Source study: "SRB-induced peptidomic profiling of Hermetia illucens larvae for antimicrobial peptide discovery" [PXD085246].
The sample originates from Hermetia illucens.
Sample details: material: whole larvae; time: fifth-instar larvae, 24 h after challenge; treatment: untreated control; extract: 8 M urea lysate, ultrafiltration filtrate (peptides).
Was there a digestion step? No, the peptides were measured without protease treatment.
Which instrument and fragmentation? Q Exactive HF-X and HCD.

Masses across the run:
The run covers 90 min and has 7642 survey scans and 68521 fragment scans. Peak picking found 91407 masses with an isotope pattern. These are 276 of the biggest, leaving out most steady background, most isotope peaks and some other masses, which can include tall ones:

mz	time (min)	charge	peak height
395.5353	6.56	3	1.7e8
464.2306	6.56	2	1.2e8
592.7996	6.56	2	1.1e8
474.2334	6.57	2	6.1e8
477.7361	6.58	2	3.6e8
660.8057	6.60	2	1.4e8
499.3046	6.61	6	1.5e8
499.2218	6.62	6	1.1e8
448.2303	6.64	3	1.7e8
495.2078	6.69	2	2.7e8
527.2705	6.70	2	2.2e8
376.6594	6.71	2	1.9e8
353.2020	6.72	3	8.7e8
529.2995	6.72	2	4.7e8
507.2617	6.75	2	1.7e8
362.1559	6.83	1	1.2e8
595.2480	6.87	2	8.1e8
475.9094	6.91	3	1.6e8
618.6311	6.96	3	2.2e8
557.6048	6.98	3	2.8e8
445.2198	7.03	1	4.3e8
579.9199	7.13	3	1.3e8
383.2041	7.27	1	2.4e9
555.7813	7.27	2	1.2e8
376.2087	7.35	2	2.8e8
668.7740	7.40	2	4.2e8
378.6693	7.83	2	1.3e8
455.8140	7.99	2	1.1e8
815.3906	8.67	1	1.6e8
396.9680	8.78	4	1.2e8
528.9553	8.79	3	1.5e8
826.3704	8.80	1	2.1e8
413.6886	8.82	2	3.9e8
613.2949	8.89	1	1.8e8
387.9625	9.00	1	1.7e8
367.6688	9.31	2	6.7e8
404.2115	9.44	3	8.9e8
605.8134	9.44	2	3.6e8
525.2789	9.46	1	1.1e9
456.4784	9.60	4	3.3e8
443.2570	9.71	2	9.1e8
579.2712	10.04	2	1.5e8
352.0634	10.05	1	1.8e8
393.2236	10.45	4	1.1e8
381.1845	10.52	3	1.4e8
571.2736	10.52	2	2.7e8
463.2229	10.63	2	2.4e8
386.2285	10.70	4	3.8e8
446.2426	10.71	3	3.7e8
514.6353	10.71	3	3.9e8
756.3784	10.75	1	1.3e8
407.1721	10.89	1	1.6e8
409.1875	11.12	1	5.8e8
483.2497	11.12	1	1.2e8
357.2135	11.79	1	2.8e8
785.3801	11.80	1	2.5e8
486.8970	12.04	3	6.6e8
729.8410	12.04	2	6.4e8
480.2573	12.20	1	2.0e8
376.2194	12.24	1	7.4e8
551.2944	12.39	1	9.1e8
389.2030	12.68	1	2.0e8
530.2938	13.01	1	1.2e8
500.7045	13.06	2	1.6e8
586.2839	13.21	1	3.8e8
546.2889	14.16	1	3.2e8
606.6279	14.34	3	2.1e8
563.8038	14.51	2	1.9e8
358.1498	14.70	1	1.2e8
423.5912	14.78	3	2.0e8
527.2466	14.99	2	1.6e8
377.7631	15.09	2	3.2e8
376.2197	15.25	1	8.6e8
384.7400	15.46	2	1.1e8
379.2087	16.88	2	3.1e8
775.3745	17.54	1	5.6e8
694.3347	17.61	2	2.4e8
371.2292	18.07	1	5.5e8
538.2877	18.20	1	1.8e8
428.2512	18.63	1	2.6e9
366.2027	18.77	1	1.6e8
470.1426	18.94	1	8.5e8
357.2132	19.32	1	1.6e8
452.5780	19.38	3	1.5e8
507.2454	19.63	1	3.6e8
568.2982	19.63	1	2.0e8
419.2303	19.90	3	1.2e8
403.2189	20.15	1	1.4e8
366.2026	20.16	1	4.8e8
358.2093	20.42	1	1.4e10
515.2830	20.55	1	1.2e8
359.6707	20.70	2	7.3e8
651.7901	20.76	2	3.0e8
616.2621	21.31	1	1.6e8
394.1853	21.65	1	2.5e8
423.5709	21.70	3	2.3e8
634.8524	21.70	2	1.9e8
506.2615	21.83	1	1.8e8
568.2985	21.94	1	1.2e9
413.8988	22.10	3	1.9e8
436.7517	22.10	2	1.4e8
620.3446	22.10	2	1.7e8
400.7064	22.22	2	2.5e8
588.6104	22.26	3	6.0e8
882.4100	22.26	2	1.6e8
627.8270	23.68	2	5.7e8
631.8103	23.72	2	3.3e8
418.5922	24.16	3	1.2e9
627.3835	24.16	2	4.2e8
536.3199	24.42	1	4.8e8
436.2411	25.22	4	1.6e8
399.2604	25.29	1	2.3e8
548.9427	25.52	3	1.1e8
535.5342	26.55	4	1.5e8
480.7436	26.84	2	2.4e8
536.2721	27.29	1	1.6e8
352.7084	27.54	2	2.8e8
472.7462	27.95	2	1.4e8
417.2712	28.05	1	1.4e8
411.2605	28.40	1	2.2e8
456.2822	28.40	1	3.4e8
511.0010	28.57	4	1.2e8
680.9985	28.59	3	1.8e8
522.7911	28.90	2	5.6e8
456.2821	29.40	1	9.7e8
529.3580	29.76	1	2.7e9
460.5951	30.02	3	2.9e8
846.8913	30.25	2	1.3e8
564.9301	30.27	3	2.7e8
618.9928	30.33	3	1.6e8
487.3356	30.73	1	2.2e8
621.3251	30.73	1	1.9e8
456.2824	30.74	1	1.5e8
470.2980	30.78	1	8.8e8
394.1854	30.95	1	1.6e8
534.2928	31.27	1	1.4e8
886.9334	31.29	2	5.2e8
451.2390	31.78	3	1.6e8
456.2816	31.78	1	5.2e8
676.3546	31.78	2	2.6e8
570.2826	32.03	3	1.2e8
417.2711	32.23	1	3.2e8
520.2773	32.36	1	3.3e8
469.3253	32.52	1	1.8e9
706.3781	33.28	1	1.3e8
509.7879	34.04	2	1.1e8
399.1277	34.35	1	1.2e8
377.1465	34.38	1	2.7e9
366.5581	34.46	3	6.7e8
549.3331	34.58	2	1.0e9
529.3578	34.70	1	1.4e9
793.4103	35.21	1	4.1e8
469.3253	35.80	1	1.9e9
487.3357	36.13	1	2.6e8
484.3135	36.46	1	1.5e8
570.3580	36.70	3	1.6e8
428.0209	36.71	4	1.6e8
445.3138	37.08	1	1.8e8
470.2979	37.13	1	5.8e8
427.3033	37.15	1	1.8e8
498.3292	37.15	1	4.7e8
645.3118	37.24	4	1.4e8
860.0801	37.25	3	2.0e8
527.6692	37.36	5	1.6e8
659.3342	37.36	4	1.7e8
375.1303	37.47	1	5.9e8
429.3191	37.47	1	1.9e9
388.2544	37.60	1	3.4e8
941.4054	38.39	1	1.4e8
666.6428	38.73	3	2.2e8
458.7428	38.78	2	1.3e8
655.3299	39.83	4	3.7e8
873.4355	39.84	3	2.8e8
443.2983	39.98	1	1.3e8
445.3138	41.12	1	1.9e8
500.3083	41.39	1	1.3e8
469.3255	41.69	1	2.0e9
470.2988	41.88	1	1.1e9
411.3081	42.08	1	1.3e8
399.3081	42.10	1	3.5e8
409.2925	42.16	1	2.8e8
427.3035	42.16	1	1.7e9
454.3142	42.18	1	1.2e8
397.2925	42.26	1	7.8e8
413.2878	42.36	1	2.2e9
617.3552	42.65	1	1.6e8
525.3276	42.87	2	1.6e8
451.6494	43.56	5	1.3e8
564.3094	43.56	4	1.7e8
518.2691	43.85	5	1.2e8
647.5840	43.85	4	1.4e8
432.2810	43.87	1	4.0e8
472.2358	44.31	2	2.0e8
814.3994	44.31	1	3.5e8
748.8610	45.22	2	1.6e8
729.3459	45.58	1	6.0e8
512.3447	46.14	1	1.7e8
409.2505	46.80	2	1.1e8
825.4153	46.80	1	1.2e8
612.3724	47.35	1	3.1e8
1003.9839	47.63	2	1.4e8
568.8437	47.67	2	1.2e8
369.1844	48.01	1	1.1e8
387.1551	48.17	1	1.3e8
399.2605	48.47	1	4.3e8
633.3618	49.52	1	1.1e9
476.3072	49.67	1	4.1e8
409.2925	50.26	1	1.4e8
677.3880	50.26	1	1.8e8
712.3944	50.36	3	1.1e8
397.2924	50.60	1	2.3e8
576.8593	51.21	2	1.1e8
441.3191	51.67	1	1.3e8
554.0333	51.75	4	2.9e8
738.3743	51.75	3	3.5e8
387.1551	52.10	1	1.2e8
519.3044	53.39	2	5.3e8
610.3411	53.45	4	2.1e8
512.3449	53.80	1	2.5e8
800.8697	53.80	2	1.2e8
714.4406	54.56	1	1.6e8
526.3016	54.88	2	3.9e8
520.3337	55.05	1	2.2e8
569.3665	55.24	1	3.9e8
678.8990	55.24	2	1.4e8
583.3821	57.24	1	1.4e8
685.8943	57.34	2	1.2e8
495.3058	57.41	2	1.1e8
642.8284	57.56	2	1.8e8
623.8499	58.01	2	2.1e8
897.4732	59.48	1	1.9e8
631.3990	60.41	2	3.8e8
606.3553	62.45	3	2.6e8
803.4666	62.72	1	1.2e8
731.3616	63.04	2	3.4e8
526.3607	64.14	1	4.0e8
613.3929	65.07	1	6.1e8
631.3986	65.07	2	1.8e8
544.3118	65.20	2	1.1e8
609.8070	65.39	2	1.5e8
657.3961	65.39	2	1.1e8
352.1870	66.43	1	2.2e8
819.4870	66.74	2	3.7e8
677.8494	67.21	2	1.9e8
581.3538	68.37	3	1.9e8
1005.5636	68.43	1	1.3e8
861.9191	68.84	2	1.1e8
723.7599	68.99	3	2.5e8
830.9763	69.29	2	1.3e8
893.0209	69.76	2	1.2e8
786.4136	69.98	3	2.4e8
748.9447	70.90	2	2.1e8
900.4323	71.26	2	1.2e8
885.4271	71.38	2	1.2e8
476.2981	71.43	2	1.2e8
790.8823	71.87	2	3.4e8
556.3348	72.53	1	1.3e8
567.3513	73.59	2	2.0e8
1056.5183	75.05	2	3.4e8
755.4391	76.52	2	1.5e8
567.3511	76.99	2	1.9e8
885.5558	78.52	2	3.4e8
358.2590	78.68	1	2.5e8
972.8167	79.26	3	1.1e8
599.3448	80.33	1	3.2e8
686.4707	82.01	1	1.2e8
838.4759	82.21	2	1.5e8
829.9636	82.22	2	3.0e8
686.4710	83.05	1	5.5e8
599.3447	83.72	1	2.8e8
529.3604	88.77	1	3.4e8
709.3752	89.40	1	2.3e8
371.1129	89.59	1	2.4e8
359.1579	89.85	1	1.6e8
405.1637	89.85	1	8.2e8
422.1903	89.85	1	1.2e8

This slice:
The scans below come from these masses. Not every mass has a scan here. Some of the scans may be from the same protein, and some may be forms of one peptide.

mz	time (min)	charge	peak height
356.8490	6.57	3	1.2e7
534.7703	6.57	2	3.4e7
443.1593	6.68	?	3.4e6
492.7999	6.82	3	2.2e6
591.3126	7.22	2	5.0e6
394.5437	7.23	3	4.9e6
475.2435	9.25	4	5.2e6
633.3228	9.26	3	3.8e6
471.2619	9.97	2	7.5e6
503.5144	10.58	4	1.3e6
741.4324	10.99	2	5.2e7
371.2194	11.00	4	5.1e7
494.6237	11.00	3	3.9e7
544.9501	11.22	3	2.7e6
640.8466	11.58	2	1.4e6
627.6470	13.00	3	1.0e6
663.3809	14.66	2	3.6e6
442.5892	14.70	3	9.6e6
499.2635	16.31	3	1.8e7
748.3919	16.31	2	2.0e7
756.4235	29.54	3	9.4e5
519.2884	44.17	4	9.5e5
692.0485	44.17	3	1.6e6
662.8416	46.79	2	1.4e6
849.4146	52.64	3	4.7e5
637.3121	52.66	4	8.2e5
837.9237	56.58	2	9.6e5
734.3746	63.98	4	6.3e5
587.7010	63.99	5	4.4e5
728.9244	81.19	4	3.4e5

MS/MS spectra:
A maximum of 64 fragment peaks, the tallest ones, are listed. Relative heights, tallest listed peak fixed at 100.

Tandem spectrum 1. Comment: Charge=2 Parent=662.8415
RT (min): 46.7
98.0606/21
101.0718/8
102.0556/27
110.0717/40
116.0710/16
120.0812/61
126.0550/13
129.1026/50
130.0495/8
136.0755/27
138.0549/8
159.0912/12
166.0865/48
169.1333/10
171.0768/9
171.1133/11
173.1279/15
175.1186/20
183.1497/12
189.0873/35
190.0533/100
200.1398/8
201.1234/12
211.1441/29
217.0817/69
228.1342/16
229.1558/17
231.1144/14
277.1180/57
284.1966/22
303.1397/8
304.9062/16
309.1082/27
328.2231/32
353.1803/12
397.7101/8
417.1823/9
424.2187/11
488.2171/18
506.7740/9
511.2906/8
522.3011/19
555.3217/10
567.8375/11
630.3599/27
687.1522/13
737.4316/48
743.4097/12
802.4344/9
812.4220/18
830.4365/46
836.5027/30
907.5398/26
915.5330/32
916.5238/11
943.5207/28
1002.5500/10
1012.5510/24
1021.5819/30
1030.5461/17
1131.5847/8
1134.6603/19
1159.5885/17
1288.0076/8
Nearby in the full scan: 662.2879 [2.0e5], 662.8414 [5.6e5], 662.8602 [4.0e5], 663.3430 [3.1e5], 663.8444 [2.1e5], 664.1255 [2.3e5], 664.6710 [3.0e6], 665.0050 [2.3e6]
Fragment annotation: [(166.0865, "y1"), (555.3217, "b5"), (743.4097, "b7"), (830.4365, "b8"), (943.5207, "b9"), (1030.5461, "b10"), (1159.5885, "b11"), (277.1180, "y2-H2O"), (812.4220, "b8-H2O"), (1012.5510, "b10-H2O"), (506.7740, "b10-H2O^2"), (129.1026, "a2"), (102.0556, "immonium E"), (120.0812, "immonium F")]
Likeliest peptide: VGRLETSSISEF (confident)
From: Glutamine synthetase (HERILL_LOCUS3407, A0A7R8UHQ8)

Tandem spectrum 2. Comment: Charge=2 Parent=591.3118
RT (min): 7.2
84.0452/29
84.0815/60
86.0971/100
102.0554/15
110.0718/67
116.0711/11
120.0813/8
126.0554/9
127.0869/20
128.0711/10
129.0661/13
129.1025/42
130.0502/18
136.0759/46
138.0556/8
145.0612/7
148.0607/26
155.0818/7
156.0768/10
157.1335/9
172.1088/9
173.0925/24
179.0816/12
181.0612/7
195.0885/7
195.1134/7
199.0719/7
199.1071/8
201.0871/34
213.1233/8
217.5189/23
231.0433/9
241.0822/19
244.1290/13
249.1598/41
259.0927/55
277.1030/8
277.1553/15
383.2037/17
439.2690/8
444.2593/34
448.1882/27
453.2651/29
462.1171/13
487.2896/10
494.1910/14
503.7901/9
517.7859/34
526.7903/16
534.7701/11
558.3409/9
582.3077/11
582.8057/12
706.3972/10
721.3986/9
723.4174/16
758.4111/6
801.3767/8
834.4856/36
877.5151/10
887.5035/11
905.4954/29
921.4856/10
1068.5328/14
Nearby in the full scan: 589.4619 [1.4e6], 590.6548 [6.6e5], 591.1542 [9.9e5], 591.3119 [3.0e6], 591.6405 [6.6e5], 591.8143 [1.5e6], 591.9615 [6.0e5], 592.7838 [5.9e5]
Fragment annotation: [(148.0607, "y1"), (277.1030, "y2"), (1068.5328, "y9"), (534.7701, "y9^2"), (277.1553, "b2"), (834.4856, "b7"), (453.2651, "b8^2"), (517.7859, "b9^2"), (130.0502, "y1-H2O"), (259.0927, "y2-H2O"), (887.5035, "b8-H2O"), (444.2593, "b8-H2O^2"), (249.1598, "a2"), (582.3077, "prec-H2O^2"), (582.8057, "prec-NH3^2"), (155.0818, "internal AT-H2O"), (173.0925, "internal AT"), (201.0871, "internal AE"), (84.0452, "immonium E-H2O"), (84.0815, "immonium K-NH3"), (86.0971, "immonium L/I"), (102.0554, "immonium E"), (136.0759, "immonium Y")]
Likeliest peptide: IYTRATKAEE (confident)
From: 40S ribosomal protein S25 (HERILL_LOCUS15778, A0A7R8Z2E4)

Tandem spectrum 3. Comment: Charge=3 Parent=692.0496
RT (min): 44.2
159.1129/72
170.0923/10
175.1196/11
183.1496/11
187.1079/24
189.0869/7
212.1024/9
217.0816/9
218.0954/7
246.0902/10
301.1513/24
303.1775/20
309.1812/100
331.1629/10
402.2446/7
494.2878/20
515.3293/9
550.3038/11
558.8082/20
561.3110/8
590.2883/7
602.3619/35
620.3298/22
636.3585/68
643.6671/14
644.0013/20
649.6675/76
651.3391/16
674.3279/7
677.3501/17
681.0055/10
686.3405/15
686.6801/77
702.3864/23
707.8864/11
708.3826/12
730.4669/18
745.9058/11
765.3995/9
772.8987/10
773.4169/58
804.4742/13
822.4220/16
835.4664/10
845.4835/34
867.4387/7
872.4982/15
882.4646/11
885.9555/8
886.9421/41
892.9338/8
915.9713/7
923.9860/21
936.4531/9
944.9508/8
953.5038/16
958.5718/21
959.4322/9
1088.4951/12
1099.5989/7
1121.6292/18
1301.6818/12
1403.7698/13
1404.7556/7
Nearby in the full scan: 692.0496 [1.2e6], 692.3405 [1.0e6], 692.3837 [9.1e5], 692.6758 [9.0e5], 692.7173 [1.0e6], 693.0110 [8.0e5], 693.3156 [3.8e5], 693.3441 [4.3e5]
Fragment annotation: [(175.1196, "y1"), (402.2446, "y3"), (515.3293, "y4"), (602.3619, "y5"), (730.4669, "y6"), (845.4835, "y7"), (958.5718, "y8"), (1121.6292, "y9"), (561.3110, "y9^2"), (1403.7698, "y12"), (702.3864, "y12^2"), (745.9058, "y13^2"), (867.4387, "y15^2"), (923.9860, "y16^2"), (882.4646, "b8"), (953.5038, "b9"), (331.1629, "internal DKS")]
Likeliest peptide: KVLENSPNAYLDKSILNR (confident)
From: Glutamine synthetase (HERILL_LOCUS3407, A0A7R8UHQ8)

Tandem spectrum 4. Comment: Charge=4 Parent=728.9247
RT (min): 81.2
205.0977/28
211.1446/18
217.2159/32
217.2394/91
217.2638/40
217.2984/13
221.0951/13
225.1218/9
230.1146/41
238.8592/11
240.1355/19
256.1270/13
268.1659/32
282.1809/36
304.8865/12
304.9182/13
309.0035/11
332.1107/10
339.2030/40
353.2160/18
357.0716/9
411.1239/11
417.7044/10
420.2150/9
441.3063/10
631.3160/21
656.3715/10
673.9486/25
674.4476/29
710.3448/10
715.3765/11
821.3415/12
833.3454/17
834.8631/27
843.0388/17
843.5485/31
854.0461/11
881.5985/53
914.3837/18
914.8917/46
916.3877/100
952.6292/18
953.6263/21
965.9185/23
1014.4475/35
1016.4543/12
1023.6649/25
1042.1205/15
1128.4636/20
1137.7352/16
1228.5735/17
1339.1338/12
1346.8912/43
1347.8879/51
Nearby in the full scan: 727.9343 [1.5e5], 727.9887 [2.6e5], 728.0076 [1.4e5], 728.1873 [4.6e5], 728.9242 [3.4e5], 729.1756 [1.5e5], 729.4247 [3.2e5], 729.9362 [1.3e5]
Fragment annotation: none made
Likeliest peptide: no reliable match

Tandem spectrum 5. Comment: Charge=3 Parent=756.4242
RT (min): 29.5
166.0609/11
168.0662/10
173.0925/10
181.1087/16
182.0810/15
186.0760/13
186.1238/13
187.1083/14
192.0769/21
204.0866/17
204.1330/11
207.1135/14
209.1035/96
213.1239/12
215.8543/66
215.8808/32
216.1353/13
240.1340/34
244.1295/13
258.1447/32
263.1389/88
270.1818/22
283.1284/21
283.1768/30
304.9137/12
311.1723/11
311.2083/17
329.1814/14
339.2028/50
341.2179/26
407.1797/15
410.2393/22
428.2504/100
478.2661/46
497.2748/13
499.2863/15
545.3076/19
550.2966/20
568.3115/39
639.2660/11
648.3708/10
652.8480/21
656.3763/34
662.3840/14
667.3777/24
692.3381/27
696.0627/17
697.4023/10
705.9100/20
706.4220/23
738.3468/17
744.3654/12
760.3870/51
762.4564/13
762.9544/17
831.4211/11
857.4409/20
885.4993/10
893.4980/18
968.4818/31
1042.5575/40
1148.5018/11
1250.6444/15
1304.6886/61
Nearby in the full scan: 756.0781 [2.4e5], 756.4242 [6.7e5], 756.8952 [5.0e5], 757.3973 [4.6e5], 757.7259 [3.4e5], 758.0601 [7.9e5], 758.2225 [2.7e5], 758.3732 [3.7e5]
Fragment annotation: [(182.0810, "y1"), (283.1284, "y2"), (744.3654, "y6"), (857.4409, "y7"), (216.1353, "b2"), (656.3763, "b12^2"), (705.9100, "b13^2"), (762.4564, "b14^2"), (893.4980, "b16^2"), (697.4023, "b13-NH3^2"), (762.9544, "b14^2+i")]
Likeliest peptide: SKGKVRDKLNNAVLFDKATY (probable)
From: 40S ribosomal protein S25 (HERILL_LOCUS15778, A0A7R8Z2E4)
Probably co-isolated: AHPYKEELPGKPF (2+), giving b2 209.1035, y2 263.1389, y5 545.3076, b8 968.4818, b11 1250.6444, y11 1304.6886

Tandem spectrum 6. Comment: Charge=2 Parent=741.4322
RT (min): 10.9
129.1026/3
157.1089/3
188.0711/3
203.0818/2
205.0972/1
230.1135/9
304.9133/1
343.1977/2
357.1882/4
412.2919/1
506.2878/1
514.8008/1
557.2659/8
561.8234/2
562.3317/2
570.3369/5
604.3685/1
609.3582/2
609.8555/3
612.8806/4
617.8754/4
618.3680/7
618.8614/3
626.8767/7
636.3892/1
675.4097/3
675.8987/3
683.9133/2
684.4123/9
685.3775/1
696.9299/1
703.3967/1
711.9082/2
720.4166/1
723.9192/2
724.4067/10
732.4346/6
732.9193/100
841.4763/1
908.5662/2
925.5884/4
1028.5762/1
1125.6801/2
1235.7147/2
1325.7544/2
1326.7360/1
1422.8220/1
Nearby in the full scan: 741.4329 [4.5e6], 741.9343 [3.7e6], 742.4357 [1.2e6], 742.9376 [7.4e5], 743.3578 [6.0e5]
Fragment annotation: [(230.1135, "y2"), (343.1977, "y3"), (925.5884, "y8"), (1125.6801, "y10"), (1325.7544, "y12"), (357.1882, "b3"), (557.2659, "b5"), (506.2878, "b9^2"), (570.3369, "b10^2"), (626.8767, "b11^2"), (675.4097, "b12^2"), (908.5662, "y8-NH3"), (618.8614, "y11-H2O^2"), (561.8234, "b10-NH3^2"), (1235.7147, "b11-NH3"), (617.8754, "b11-H2O^2"), (618.3680, "b11-NH3^2"), (732.4346, "prec-H2O^2"), (732.9193, "prec-NH3^2"), (412.2919, "internal GIKL")]
Likeliest peptide: RAEAEKRGIKLPN (confident)
From: Uncharacterized protein (HERILL_LOCUS14387, A0A7R8V3I0)

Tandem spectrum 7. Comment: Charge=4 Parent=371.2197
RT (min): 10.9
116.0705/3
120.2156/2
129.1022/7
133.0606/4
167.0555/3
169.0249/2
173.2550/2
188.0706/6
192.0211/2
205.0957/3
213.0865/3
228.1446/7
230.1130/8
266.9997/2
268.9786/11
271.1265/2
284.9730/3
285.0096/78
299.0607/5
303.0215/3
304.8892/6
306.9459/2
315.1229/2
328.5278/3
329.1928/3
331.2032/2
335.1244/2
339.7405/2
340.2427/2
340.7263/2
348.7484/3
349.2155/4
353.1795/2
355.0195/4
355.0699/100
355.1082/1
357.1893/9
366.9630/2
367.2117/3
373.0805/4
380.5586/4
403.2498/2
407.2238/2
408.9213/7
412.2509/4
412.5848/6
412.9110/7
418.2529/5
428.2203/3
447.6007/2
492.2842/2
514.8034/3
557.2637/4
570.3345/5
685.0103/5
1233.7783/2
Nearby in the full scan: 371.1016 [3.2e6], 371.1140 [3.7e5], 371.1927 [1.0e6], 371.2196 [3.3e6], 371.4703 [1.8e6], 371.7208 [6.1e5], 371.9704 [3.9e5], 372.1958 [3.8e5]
The same neutral mass as scan 6, at another charge and at about the same time. Recurring here: that scan's b3, b5, b10^2 and y2.
Fragment annotation: [(133.0606, "y1"), (230.1130, "y2"), (228.1446, "b2"), (357.1893, "b3"), (428.2203, "b4"), (557.2637, "b5"), (570.3345, "b10^2"), (380.5586, "b10^3"), (418.2529, "b11^3"), (213.0865, "y2-NH3"), (329.1928, "a3"), (366.9630, "prec-NH3^4"), (367.2117, "prec-NH3^4+i")]
Likeliest peptide: RAEAEKRGIKLPN (confident)
From: Uncharacterized protein (HERILL_LOCUS14387, A0A7R8V3I0)

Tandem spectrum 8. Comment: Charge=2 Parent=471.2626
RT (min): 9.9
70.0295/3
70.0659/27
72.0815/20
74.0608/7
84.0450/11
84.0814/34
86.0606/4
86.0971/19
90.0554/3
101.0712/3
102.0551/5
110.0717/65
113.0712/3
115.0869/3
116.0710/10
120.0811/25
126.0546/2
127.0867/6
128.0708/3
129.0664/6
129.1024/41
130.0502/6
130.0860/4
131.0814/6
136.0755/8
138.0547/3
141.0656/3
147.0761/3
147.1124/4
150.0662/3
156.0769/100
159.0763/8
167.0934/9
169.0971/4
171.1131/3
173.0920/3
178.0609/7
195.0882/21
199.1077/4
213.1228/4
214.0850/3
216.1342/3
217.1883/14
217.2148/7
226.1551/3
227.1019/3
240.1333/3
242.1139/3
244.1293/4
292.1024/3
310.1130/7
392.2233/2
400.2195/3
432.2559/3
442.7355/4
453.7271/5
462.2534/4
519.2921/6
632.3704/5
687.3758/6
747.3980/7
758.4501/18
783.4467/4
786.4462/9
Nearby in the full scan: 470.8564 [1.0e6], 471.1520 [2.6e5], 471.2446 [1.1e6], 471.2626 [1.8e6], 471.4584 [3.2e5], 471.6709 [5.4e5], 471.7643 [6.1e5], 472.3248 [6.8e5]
Fragment annotation: none made
Likeliest peptide: not identified

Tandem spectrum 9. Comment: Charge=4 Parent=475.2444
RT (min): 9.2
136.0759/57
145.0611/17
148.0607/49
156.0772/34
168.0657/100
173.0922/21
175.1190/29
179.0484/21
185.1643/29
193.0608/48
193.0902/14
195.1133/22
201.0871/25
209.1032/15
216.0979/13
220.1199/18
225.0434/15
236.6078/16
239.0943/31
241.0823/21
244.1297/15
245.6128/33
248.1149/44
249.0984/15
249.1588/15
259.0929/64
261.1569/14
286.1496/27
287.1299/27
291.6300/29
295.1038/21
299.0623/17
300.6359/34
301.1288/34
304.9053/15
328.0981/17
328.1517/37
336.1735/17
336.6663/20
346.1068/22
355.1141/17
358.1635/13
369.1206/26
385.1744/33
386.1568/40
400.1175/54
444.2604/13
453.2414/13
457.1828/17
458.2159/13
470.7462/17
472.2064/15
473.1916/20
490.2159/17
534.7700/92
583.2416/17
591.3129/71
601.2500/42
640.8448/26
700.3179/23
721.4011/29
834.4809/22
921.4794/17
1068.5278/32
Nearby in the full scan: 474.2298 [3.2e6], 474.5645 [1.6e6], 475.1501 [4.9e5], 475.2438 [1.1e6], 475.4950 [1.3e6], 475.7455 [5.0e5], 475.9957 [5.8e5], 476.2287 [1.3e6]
Against scan 2, the neutral mass is about 716.34 Da heavier. Recurring here: that scan's y1, y9 and y9^2.
Fragment annotation: [(148.0607, "y1"), (453.2414, "y8^2"), (1068.5278, "y9"), (534.7700, "y9^2"), (591.3129, "y10^2"), (640.8448, "y11^2"), (490.2159, "b4"), (245.6128, "b4^2"), (259.0929, "y2-H2O"), (248.1149, "b2-H2O"), (249.0984, "b2-NH3"), (385.1744, "b3-H2O"), (386.1568, "b3-NH3"), (193.0902, "b3-H2O^2"), (472.2064, "b4-H2O"), (473.1916, "b4-NH3"), (236.6078, "b4-H2O^2"), (601.2500, "b5-NH3"), (300.6359, "b5-H2O^2"), (301.1288, "b5-NH3^2"), (700.3179, "b6-NH3"), (470.7462, "prec-H2O^4"), (173.0922, "internal AT"), (201.0871, "internal AE"), (216.0979, "internal SQ"), (136.0759, "immonium Y")]
Likeliest peptide: QHHSQVIYTRATKAEE (probable)
From: 40S ribosomal protein S25 (HERILL_LOCUS15778, A0A7R8Z2E4)

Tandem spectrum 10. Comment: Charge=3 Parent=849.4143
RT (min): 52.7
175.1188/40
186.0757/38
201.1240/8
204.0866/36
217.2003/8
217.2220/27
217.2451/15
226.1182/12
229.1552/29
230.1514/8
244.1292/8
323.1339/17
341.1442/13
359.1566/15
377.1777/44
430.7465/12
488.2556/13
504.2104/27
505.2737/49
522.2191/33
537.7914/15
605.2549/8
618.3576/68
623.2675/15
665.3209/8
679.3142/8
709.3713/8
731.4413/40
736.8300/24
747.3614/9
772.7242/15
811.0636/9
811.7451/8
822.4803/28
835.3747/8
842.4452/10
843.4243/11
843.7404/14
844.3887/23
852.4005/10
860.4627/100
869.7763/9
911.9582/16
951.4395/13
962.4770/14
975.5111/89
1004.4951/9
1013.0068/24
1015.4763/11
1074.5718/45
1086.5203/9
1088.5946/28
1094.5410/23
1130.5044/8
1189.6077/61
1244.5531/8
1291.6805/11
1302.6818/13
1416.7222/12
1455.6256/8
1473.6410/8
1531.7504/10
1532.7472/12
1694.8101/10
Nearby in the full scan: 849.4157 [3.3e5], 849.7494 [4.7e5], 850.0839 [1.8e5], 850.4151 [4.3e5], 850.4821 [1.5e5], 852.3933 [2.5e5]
Fragment annotation: [(175.1188, "y1"), (377.1777, "y3"), (505.2737, "y4"), (618.3576, "y5"), (731.4413, "y6"), (430.7465, "y7^2"), (975.5111, "y8"), (488.2556, "y8^2"), (1074.5718, "y9"), (537.7914, "y9^2"), (1189.6077, "y10"), (1302.6818, "y11"), (1416.7222, "y12"), (1531.7504, "y13"), (1694.8101, "y14"), (911.9582, "y15^2"), (962.4770, "y16^2"), (1013.0068, "y17^2"), (1094.5410, "y18^2"), (772.7242, "y19^3"), (359.1566, "b3"), (522.2191, "b4"), (623.2675, "b5"), (852.4005, "b7"), (1015.4763, "b8"), (1130.5044, "b9"), (1244.5531, "b10"), (679.3142, "b11^2"), (736.8300, "b12^2"), (1004.4951, "y17-NH3^2"), (341.1442, "b3-H2O"), (504.2104, "b4-H2O"), (605.2549, "b5-H2O"), (835.3747, "b7-NH3"), (1455.6256, "b12-NH3"), (843.4243, "prec-H2O^3"), (843.7404, "prec-NH3^3"), (230.1514, "internal TK"), (244.1292, "internal DK"), (1532.7472, "y13+i")]
Likeliest peptide: DDKYTTKYDNLDVDEILKSDR (confident)
From: Uncharacterized protein (HERILL_LOCUS14387, A0A7R8V3I0)

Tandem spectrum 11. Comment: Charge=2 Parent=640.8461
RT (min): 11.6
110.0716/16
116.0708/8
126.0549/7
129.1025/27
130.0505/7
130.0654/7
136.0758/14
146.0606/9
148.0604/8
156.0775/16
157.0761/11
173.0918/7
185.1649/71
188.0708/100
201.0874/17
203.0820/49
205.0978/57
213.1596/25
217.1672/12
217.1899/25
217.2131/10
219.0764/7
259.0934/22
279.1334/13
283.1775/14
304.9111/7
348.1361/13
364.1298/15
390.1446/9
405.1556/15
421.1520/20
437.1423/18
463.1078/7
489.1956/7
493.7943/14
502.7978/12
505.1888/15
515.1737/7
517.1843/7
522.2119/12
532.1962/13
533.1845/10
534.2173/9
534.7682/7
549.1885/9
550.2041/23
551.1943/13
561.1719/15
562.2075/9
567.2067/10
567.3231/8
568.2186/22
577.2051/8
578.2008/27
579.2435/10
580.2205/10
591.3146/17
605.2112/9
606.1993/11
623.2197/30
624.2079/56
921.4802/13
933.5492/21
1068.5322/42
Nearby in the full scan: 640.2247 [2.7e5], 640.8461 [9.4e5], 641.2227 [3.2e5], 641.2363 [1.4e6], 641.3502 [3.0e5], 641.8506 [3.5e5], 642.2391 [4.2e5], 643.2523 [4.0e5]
Relative to scan 2, this peptide measures about 99.07 Da heavier. The peaks in common include scan 2's y1, y9 and y9^2. Shifted by that mass, divided by the ion's charge: that scan's b7 to 933.5492 (b8 here), b8^2 to 502.7978 (b9^2 here), b9^2 to 567.3231 (b10^2 here).
Fragment annotation: [(148.0604, "y1"), (348.1361, "y3"), (1068.5322, "y9"), (534.7682, "y9^2"), (591.3146, "y10^2"), (213.1596, "b2"), (933.5492, "b8"), (502.7978, "b9^2"), (567.3231, "b10^2"), (130.0505, "y1-H2O"), (259.0934, "y2-H2O"), (493.7943, "b9-H2O^2"), (185.1649, "a2"), (136.0758, "immonium Y")]
Likeliest peptide: VIYTRATKAEE (confident)
From: 40S ribosomal protein S25 (HERILL_LOCUS15778, A0A7R8Z2E4)

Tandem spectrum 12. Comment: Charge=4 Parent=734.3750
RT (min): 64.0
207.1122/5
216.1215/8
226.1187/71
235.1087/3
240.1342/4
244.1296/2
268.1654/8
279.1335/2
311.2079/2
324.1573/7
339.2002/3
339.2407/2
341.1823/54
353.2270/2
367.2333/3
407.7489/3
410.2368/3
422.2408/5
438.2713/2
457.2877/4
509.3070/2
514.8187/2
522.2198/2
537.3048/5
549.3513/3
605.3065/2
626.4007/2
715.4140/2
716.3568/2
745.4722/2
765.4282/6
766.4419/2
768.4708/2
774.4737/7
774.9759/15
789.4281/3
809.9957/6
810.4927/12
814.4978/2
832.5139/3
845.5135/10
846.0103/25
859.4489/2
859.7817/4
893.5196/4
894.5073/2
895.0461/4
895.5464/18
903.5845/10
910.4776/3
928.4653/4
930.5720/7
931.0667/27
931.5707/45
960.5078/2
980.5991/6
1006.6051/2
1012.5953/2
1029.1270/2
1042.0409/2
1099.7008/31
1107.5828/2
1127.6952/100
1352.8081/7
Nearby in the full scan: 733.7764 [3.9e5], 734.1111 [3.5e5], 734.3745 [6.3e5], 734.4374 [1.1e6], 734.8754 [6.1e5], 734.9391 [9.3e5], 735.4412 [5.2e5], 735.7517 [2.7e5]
Against scan 10, this peptide measures about 388.25 Da heavier. Recurring here: scan 10's b4. Moved by the same mass: that scan's y3 to 765.4282 (y6 here), y4 to 893.5196 (y7 here), y5 to 1006.6051 (y8 here).
Fragment annotation: [(765.4282, "y6"), (893.5196, "y7"), (1006.6051, "y8"), (789.4281, "y13^2"), (960.5078, "y16^2"), (1042.0409, "y17^2"), (859.4489, "y21^3"), (522.2198, "b4"), (859.7817, "y21^3+i")]
Likeliest peptide: DDKYTTKYDNLDVDEILKSDRLFK (probable)
From: Uncharacterized protein (HERILL_LOCUS14387, A0A7R8V3I0)

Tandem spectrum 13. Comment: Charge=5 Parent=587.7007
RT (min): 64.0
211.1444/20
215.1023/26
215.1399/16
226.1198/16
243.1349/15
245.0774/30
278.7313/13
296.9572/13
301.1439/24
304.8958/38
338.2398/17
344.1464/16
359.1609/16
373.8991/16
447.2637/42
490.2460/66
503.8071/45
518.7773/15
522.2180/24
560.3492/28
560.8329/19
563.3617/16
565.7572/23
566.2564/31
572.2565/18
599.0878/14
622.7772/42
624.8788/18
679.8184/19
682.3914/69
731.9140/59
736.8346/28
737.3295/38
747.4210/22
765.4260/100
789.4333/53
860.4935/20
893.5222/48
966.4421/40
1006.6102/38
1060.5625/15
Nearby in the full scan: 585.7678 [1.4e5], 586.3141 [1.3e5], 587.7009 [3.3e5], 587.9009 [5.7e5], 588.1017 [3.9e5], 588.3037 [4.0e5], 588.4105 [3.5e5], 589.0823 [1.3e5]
The same neutral mass as scan 12, in a different charge state and at about the same time. Recurring here: scan 12's b4, y6, y7, y8 and y13^2.
Fragment annotation: [(563.3617, "y4"), (765.4260, "y6"), (893.5222, "y7"), (447.2637, "y7^2"), (1006.6102, "y8"), (503.8071, "y8^2"), (560.3492, "y9^2"), (373.8991, "y9^3"), (624.8788, "y10^2"), (682.3914, "y11^2"), (731.9140, "y12^2"), (789.4333, "y13^2"), (359.1609, "b3"), (522.2180, "b4"), (565.7572, "b9^2"), (622.7772, "b10^2"), (736.8346, "b12^2"), (747.4210, "y6-H2O"), (215.1023, "internal DV"), (215.1399, "internal EI-CO"), (243.1349, "internal EI"), (245.0774, "internal DE"), (344.1464, "internal VDE"), (566.2564, "b9^2+i"), (737.3295, "b12^2+i")]
Likeliest peptide: DDKYTTKYDNLDVDEILKSDRLFK (confident)
From: Uncharacterized protein (HERILL_LOCUS14387, A0A7R8V3I0)

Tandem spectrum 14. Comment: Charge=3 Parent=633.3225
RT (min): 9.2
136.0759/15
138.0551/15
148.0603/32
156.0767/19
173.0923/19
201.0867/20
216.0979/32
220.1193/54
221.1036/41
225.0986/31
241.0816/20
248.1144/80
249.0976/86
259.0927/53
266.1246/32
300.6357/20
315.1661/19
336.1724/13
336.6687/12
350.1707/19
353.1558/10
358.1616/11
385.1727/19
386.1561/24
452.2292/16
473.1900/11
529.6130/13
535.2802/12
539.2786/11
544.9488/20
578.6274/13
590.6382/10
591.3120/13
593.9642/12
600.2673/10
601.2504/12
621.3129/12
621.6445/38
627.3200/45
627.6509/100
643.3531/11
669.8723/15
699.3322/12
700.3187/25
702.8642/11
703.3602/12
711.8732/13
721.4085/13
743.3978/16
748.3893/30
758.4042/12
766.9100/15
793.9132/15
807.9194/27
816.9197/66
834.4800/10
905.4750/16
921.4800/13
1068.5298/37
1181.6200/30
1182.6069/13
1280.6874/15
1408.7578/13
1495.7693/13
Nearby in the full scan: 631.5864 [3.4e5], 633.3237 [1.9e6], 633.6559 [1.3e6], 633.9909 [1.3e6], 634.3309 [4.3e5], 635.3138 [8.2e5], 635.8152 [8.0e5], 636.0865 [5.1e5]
Same neutral mass as scan 9, in a different charge state and at about the same time. The peaks in common include that scan's y1, y9 and y10^2.
Fragment annotation: [(148.0603, "y1"), (905.4750, "y8"), (1068.5298, "y9"), (1181.6200, "y10"), (591.3120, "y10^2"), (1280.6874, "y11"), (1408.7578, "y12"), (1495.7693, "y13"), (748.3893, "y13^2"), (816.9197, "y14^2"), (544.9488, "y14^3"), (590.6382, "y15^3"), (266.1246, "b2"), (711.8732, "b12^2"), (259.0927, "y2-H2O"), (807.9194, "y14-H2O^2"), (248.1144, "b2-H2O"), (249.0976, "b2-NH3"), (385.1727, "b3-H2O"), (386.1561, "b3-NH3"), (473.1900, "b4-NH3"), (600.2673, "b5-H2O"), (601.2504, "b5-NH3"), (300.6357, "b5-H2O^2"), (699.3322, "b6-H2O"), (700.3187, "b6-NH3"), (350.1707, "b6-H2O^2"), (702.8642, "b12-H2O^2"), (703.3602, "b12-NH3^2"), (766.9100, "b13-H2O^2"), (627.3200, "prec-H2O^3"), (627.6509, "prec-NH3^3"), (173.0923, "internal AT"), (201.0867, "internal AE"), (216.0979, "internal SQ"), (225.0986, "internal HS"), (315.1661, "internal SQV"), (353.1558, "internal HSQ"), (136.0759, "immonium Y")]
Likeliest peptide: QHHSQVIYTRATKAEE (confident)
From: 40S ribosomal protein S25 (HERILL_LOCUS15778, A0A7R8Z2E4)

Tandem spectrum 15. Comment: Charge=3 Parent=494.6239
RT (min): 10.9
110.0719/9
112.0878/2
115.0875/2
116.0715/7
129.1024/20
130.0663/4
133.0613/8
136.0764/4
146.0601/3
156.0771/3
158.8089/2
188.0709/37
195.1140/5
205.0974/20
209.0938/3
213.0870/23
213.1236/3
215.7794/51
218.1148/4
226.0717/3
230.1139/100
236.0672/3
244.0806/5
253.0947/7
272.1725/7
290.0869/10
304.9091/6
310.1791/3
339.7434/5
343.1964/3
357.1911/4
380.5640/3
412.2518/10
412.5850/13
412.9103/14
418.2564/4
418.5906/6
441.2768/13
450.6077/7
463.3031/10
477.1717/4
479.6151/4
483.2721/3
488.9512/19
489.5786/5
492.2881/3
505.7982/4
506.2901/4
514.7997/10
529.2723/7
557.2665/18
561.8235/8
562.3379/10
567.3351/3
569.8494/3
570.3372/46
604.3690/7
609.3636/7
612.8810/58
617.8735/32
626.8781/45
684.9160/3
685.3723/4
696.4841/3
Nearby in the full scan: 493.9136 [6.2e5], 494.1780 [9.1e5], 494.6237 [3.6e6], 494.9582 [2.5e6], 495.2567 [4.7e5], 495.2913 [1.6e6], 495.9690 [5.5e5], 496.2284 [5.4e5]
Same neutral mass as scan 6, at another charge and at about the same time. Recurring here: scan 6's b3, b5, b9^2, b10^2, b11^2, y2 and y3.
Fragment annotation: [(133.0613, "y1"), (230.1139, "y2"), (343.1964, "y3"), (463.3031, "y8^2"), (357.1911, "b3"), (557.2665, "b5"), (685.3723, "b6"), (506.2901, "b9^2"), (570.3372, "b10^2"), (626.8781, "b11^2"), (213.0870, "y2-NH3"), (561.8235, "b10-NH3^2"), (617.8735, "b11-H2O^2"), (529.2723, "a5"), (488.9512, "prec-NH3^3"), (112.0878, "immonium R-NH3")]
Likeliest peptide: RAEAEKRGIKLPN (confident)
From: Uncharacterized protein (HERILL_LOCUS14387, A0A7R8V3I0)

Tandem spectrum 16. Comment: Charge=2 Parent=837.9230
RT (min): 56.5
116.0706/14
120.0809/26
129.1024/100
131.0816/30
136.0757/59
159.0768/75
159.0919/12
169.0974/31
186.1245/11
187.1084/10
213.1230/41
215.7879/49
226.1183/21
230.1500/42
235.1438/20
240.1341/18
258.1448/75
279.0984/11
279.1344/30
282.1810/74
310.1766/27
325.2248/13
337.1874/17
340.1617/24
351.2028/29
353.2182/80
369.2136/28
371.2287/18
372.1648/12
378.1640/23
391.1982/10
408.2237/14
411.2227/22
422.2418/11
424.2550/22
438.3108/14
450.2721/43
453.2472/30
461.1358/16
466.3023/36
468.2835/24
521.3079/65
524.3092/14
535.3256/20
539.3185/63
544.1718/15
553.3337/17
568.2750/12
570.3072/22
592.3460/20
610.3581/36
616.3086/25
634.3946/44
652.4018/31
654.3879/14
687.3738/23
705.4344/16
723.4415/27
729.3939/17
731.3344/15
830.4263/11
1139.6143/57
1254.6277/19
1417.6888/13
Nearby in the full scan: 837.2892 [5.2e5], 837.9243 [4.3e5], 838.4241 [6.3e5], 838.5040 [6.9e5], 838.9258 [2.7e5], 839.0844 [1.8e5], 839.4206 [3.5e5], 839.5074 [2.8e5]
Fragment annotation: [(310.1766, "y2"), (411.2227, "y3"), (524.3092, "y4"), (687.3738, "y5"), (1139.6143, "y9"), (570.3072, "y9^2"), (1254.6277, "y10"), (1417.6888, "y11"), (159.0768, "b2"), (258.1448, "b3"), (240.1341, "b3-H2O"), (131.0816, "a2"), (230.1500, "a3"), (340.1617, "internal PQN"), (378.1640, "internal VYD"), (391.1982, "internal NIY"), (453.2472, "internal PQNI"), (616.3086, "internal PQNIY"), (729.3939, "internal PQNIYI"), (136.0757, "immonium Y")]
Likeliest peptide: SAVYDPQNIYITKY (confident)
From: Uncharacterized protein (HERILL_LOCUS14387, A0A7R8V3I0)

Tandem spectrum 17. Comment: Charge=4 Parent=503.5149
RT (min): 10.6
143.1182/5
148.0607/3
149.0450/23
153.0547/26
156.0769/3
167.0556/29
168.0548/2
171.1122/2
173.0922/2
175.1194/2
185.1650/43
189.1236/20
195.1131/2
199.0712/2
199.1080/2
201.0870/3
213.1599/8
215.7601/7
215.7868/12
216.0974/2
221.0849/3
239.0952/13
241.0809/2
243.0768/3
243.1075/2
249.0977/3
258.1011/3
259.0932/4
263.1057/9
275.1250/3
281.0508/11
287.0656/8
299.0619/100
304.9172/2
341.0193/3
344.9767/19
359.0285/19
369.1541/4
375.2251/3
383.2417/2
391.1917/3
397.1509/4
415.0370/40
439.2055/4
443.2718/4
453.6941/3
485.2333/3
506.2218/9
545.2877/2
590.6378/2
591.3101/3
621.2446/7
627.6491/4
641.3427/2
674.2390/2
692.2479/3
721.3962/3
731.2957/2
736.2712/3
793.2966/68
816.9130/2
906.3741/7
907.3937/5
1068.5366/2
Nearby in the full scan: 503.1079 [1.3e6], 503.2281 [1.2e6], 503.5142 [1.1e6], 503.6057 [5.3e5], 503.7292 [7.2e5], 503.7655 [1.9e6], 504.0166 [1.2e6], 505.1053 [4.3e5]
Relative to scan 9, the neutral mass is about 113.08 Da heavier. Recurring here: that scan's y1, y9 and y10^2.
Fragment annotation: [(148.0607, "y1"), (1068.5366, "y9"), (591.3101, "y10^2"), (816.9130, "y14^2"), (590.6378, "y15^3"), (259.0932, "y2-H2O"), (545.2877, "b9-NH3^2")]
Likeliest peptide: IQHHSQVIYTRATKAEE (probable)
From: 40S ribosomal protein S25 (HERILL_LOCUS15778, A0A7R8Z2E4)

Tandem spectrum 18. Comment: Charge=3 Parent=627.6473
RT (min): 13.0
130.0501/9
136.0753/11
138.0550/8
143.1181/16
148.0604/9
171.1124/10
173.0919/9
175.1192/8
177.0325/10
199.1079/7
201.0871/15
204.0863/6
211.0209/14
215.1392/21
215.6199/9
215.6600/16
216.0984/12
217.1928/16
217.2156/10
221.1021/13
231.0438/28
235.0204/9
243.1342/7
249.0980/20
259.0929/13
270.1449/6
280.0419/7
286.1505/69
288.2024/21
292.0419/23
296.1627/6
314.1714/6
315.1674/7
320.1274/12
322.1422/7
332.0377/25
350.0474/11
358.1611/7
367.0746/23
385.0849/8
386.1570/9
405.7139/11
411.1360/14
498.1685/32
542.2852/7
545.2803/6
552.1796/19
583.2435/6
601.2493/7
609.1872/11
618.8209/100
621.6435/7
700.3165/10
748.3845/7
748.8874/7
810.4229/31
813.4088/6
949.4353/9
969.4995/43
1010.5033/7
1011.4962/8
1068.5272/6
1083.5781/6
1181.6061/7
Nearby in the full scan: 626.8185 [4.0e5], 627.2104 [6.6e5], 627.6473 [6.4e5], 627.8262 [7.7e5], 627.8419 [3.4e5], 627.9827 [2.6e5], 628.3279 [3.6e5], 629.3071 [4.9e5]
Against scan 14, the neutral mass is about 17.03 Da lighter. Recurring here: scan 14's y1, y9, y10 and y13^2. Shifted by that mass: that scan's b2 to 249.0980.
Fragment annotation: [(148.0604, "y1"), (1068.5272, "y9"), (1181.6061, "y10"), (748.3845, "y13^2"), (249.0980, "b2"), (386.1570, "b3"), (601.2493, "b5"), (700.3165, "b6"), (813.4088, "b7"), (130.0501, "y1-H2O"), (259.0929, "y2-H2O"), (583.2435, "b5-H2O"), (221.1021, "a2"), (358.1611, "a3"), (621.6435, "prec-H2O^3"), (136.0753, "immonium Y"), (748.8874, "y13^2+i")]
Likeliest peptide: (pyro)-QHHSQVIYTRATKAEE (probable)
From: 40S ribosomal protein S25 (HERILL_LOCUS15778, A0A7R8Z2E4)

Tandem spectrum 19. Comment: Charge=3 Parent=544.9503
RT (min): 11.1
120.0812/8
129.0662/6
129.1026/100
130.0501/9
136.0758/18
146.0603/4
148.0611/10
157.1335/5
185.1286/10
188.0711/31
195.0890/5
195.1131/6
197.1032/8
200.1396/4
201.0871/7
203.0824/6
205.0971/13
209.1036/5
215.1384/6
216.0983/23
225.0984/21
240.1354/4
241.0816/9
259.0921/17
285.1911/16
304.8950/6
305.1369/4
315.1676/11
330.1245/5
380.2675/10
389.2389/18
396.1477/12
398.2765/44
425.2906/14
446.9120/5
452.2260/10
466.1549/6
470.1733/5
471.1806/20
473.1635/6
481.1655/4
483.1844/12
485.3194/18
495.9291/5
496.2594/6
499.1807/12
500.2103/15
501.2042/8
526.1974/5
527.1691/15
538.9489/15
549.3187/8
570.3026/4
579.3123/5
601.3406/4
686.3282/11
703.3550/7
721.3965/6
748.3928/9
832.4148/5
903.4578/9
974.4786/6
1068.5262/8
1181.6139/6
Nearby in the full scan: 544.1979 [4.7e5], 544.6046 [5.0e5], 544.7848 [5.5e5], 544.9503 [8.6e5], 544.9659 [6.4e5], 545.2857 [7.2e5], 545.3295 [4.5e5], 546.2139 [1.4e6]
Against scan 14, the neutral mass is about 265.12 Da lighter. The peaks in common include scan 14's y1, y9, y10 and y13^2. Moved by the same mass, divided by the ion's charge: that scan's b12^2 to 579.3123 (b10^2 here).
Fragment annotation: [(148.0611, "y1"), (1068.5262, "y9"), (1181.6139, "y10"), (748.3928, "y13^2"), (225.0984, "b2"), (452.2260, "b4"), (579.3123, "b10^2"), (130.0501, "y1-H2O"), (259.0921, "y2-H2O"), (330.1245, "y3-H2O"), (570.3026, "b10-H2O^2"), (197.1032, "a2"), (538.9489, "prec-H2O^3"), (136.0758, "immonium Y")]
Likeliest peptide: HSQVIYTRATKAEE (probable)
From: 40S ribosomal protein S25 (HERILL_LOCUS15778, A0A7R8Z2E4)

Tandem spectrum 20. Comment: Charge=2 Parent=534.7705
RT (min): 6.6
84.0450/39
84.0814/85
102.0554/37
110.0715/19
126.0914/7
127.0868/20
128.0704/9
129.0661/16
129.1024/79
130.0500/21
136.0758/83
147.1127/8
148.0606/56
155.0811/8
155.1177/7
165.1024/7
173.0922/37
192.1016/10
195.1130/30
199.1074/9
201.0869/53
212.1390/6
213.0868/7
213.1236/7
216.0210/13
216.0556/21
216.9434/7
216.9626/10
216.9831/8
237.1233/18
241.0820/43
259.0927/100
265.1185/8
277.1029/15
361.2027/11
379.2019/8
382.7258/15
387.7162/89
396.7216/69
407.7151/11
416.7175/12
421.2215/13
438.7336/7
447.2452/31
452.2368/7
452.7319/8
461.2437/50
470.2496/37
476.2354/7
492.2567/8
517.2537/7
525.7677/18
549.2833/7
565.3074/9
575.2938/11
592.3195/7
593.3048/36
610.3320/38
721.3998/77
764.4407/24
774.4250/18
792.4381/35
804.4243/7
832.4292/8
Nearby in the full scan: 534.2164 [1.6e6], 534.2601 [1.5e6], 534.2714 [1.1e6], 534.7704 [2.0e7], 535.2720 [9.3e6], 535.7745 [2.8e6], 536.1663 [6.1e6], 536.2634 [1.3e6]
Relative to scan 2, this peptide measures about 113.08 Da lighter. The peaks in common include scan 2's y1 and y2. Moved by the same mass, divided by the ion's charge: scan 2's b7 to 721.3998 (b6 here), b8^2 to 396.7216 (b7^2 here), b9^2 to 461.2437 (b8^2 here).
Fragment annotation: [(148.0606, "y1"), (277.1029, "y2"), (476.2354, "y4"), (804.4243, "y7"), (265.1185, "b2"), (421.2215, "b3"), (492.2567, "b4"), (593.3048, "b5"), (721.3998, "b6"), (361.2027, "b6^2"), (792.4381, "b7"), (396.7216, "b7^2"), (461.2437, "b8^2"), (130.0500, "y1-H2O"), (259.0927, "y2-H2O"), (575.2938, "b5-H2O"), (774.4250, "b7-H2O"), (387.7162, "b7-H2O^2"), (452.2368, "b8-H2O^2"), (452.7319, "b8-NH3^2"), (237.1233, "a2"), (565.3074, "a5"), (764.4407, "a7"), (525.7677, "prec-H2O^2"), (155.0811, "internal AT-H2O"), (173.0922, "internal AT"), (201.0869, "internal AE"), (84.0450, "immonium E-H2O"), (84.0814, "immonium K-NH3"), (102.0554, "immonium E"), (136.0758, "immonium Y")]
Likeliest peptide: YTRATKAEE (confident)
From: 40S ribosomal protein S25 (HERILL_LOCUS15778, A0A7R8Z2E4)

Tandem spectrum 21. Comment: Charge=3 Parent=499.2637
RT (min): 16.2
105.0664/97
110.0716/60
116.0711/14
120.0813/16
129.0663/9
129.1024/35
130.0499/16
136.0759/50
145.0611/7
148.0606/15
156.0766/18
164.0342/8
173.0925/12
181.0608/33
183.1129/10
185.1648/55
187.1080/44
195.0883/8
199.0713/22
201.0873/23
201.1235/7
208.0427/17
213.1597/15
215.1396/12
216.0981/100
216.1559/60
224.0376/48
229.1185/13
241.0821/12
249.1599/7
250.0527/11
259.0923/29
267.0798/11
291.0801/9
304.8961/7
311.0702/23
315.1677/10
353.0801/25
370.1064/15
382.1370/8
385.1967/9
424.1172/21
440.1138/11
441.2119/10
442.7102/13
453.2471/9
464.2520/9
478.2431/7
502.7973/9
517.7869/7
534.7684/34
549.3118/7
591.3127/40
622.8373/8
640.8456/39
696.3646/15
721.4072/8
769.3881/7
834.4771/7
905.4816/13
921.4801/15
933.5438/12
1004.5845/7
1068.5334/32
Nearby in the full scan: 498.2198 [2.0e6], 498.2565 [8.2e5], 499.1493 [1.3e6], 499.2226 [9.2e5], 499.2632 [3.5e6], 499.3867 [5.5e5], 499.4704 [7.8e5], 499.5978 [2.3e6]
Against scan 19, the neutral mass is about 137.06 Da lighter. Recurring here: that scan's y1 and y9. Shifted by that mass: that scan's b4 to 315.1677 (b3 here).
Fragment annotation: [(148.0606, "y1"), (1068.5334, "y9"), (534.7684, "y9^2"), (640.8456, "y11^2"), (216.0981, "b2"), (315.1677, "b3"), (591.3127, "b5"), (130.0499, "y1-H2O"), (259.0923, "y2-H2O"), (696.3646, "y12-NH3^2"), (199.0713, "b2-NH3"), (136.0759, "immonium Y")]
Likeliest peptide: SQVIYTRATKAEE (probable)
From: 40S ribosomal protein S25 (HERILL_LOCUS15778, A0A7R8Z2E4)

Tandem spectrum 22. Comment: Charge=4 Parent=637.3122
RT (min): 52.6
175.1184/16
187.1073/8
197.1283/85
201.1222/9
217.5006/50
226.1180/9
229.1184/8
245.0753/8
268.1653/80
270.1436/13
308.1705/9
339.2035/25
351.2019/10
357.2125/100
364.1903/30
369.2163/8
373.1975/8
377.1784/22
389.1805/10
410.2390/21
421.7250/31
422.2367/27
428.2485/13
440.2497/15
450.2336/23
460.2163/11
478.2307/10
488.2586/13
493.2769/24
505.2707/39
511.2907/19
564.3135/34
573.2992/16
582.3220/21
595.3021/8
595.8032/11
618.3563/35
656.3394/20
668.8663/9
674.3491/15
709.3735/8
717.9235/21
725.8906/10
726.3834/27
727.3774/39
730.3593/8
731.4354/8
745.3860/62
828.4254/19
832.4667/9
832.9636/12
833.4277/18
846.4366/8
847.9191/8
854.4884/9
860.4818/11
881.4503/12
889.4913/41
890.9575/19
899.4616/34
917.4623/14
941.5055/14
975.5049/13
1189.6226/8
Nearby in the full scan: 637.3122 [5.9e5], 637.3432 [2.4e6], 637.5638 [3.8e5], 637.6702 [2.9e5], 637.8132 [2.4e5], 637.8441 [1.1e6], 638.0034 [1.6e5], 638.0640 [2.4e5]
Same neutral mass as scan 10, in a different charge state and at about the same time. The peaks in common include scan 10's y1, y3, y4, y5, y6, y8, y8^2 and y10.
Fragment annotation: [(175.1184, "y1"), (377.1784, "y3"), (505.2707, "y4"), (618.3563, "y5"), (731.4354, "y6"), (860.4818, "y7"), (975.5049, "y8"), (488.2586, "y8^2"), (1189.6226, "y10"), (595.3021, "y10^2"), (847.9191, "y14^2"), (357.2125, "y6-H2O^2"), (422.2367, "y7-NH3^2"), (595.8032, "y10^2+i")]
Likeliest peptide: DDKYTTKYDNLDVDEILKSDR (probable)
From: Uncharacterized protein (HERILL_LOCUS14387, A0A7R8V3I0)

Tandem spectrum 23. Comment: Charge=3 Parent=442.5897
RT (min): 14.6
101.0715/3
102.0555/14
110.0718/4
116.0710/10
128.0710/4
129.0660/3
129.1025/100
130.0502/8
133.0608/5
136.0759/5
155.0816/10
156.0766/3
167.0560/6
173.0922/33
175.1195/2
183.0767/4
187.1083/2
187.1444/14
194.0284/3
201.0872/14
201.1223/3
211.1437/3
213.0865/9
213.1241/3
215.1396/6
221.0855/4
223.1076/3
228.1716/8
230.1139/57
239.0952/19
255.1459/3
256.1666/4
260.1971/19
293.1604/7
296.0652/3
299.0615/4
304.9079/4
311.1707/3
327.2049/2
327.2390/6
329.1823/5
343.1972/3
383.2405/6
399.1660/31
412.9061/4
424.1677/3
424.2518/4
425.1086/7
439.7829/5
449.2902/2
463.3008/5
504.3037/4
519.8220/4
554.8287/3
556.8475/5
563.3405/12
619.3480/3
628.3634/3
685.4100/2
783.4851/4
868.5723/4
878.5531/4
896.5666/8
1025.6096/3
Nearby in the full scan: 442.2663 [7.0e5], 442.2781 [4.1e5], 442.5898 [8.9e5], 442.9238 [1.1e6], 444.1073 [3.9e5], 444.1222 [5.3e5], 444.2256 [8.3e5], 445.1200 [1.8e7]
Relative to scan 7, the neutral mass is about 156.10 Da lighter. The peaks in common include scan 7's y1 and y2. Moved by the same mass: that scan's b3 to 201.0872 (b2 here).
Fragment annotation: [(133.0608, "y1"), (230.1139, "y2"), (343.1972, "y3"), (463.3008, "y8^2"), (563.3405, "y10^2"), (201.0872, "b2"), (213.0865, "y2-NH3"), (554.8287, "y10-NH3^2"), (619.3480, "y11-NH3^2"), (183.0767, "b2-H2O"), (173.0922, "a2"), (311.1707, "internal AEK-H2O"), (329.1823, "internal AEK"), (102.0555, "immonium E")]
Likeliest peptide: AEAEKRGIKLPN (probable)
From: Uncharacterized protein (HERILL_LOCUS14387, A0A7R8V3I0)

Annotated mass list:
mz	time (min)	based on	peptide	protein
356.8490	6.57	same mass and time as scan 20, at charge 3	YTRATKAEE	40S ribosomal protein S25 (A0A7R8Z2E4)
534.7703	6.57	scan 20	YTRATKAEE	40S ribosomal protein S25 (A0A7R8Z2E4)
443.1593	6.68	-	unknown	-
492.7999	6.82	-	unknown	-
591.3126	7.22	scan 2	IYTRATKAEE	40S ribosomal protein S25 (A0A7R8Z2E4)
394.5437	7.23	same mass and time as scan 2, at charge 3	IYTRATKAEE	40S ribosomal protein S25 (A0A7R8Z2E4)
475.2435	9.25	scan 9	QHHSQVIYTRATKAEE	40S ribosomal protein S25 (A0A7R8Z2E4)
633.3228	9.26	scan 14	QHHSQVIYTRATKAEE	40S ribosomal protein S25 (A0A7R8Z2E4)
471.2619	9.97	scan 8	unknown	-
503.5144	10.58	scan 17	IQHHSQVIYTRATKAEE	40S ribosomal protein S25 (A0A7R8Z2E4)
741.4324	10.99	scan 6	RAEAEKRGIKLPN	Uncharacterized protein (A0A7R8V3I0)
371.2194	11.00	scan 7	RAEAEKRGIKLPN	Uncharacterized protein (A0A7R8V3I0)
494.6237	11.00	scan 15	RAEAEKRGIKLPN	Uncharacterized protein (A0A7R8V3I0)
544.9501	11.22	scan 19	HSQVIYTRATKAEE	40S ribosomal protein S25 (A0A7R8Z2E4)
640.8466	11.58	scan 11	VIYTRATKAEE	40S ribosomal protein S25 (A0A7R8Z2E4)
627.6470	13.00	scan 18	(pyro)-QHHSQVIYTRATKAEE	40S ribosomal protein S25 (A0A7R8Z2E4)
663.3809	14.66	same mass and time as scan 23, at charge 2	AEAEKRGIKLPN	Uncharacterized protein (A0A7R8V3I0)
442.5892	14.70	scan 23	AEAEKRGIKLPN	Uncharacterized protein (A0A7R8V3I0)
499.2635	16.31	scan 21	SQVIYTRATKAEE	40S ribosomal protein S25 (A0A7R8Z2E4)
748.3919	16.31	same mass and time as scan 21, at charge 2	SQVIYTRATKAEE	40S ribosomal protein S25 (A0A7R8Z2E4)
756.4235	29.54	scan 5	SKGKVRDKLNNAVLFDKATY	40S ribosomal protein S25 (A0A7R8Z2E4)
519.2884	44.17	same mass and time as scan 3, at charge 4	KVLENSPNAYLDKSILNR	Glutamine synthetase (A0A7R8UHQ8)
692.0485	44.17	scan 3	KVLENSPNAYLDKSILNR	Glutamine synthetase (A0A7R8UHQ8)
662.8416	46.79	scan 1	VGRLETSSISEF	Glutamine synthetase (A0A7R8UHQ8)
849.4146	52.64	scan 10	DDKYTTKYDNLDVDEILKSDR	Uncharacterized protein (A0A7R8V3I0)
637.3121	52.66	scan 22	DDKYTTKYDNLDVDEILKSDR	Uncharacterized protein (A0A7R8V3I0)
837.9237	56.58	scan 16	SAVYDPQNIYITKY	Uncharacterized protein (A0A7R8V3I0)
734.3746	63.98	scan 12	DDKYTTKYDNLDVDEILKSDRLFK	Uncharacterized protein (A0A7R8V3I0)
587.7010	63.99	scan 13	DDKYTTKYDNLDVDEILKSDRLFK	Uncharacterized protein (A0A7R8V3I0)
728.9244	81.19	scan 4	unknown	-

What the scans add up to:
- Scans 1 and 3: 2 peptides of Glutamine synthetase (HERILL_LOCUS3407, A0A7R8UHQ8). These scans cover residues 34-51 and 339-350 of its 400 residues.
- Scans 2, 5, 9, 11, 14, 17, 18, 19, 20 and 21: 8 peptides of 40S ribosomal protein S25 (HERILL_LOCUS15778, A0A7R8Z2E4). These scans cover residues 35-54 and 100-116 of its 116 residues.
- Scans 6, 7, 10, 12, 13, 15, 16, 22 and 23: 5 peptides of Uncharacterized protein (HERILL_LOCUS14387, A0A7R8V3I0). These scans cover residues 18-41 and 102-128 of its 128 residues.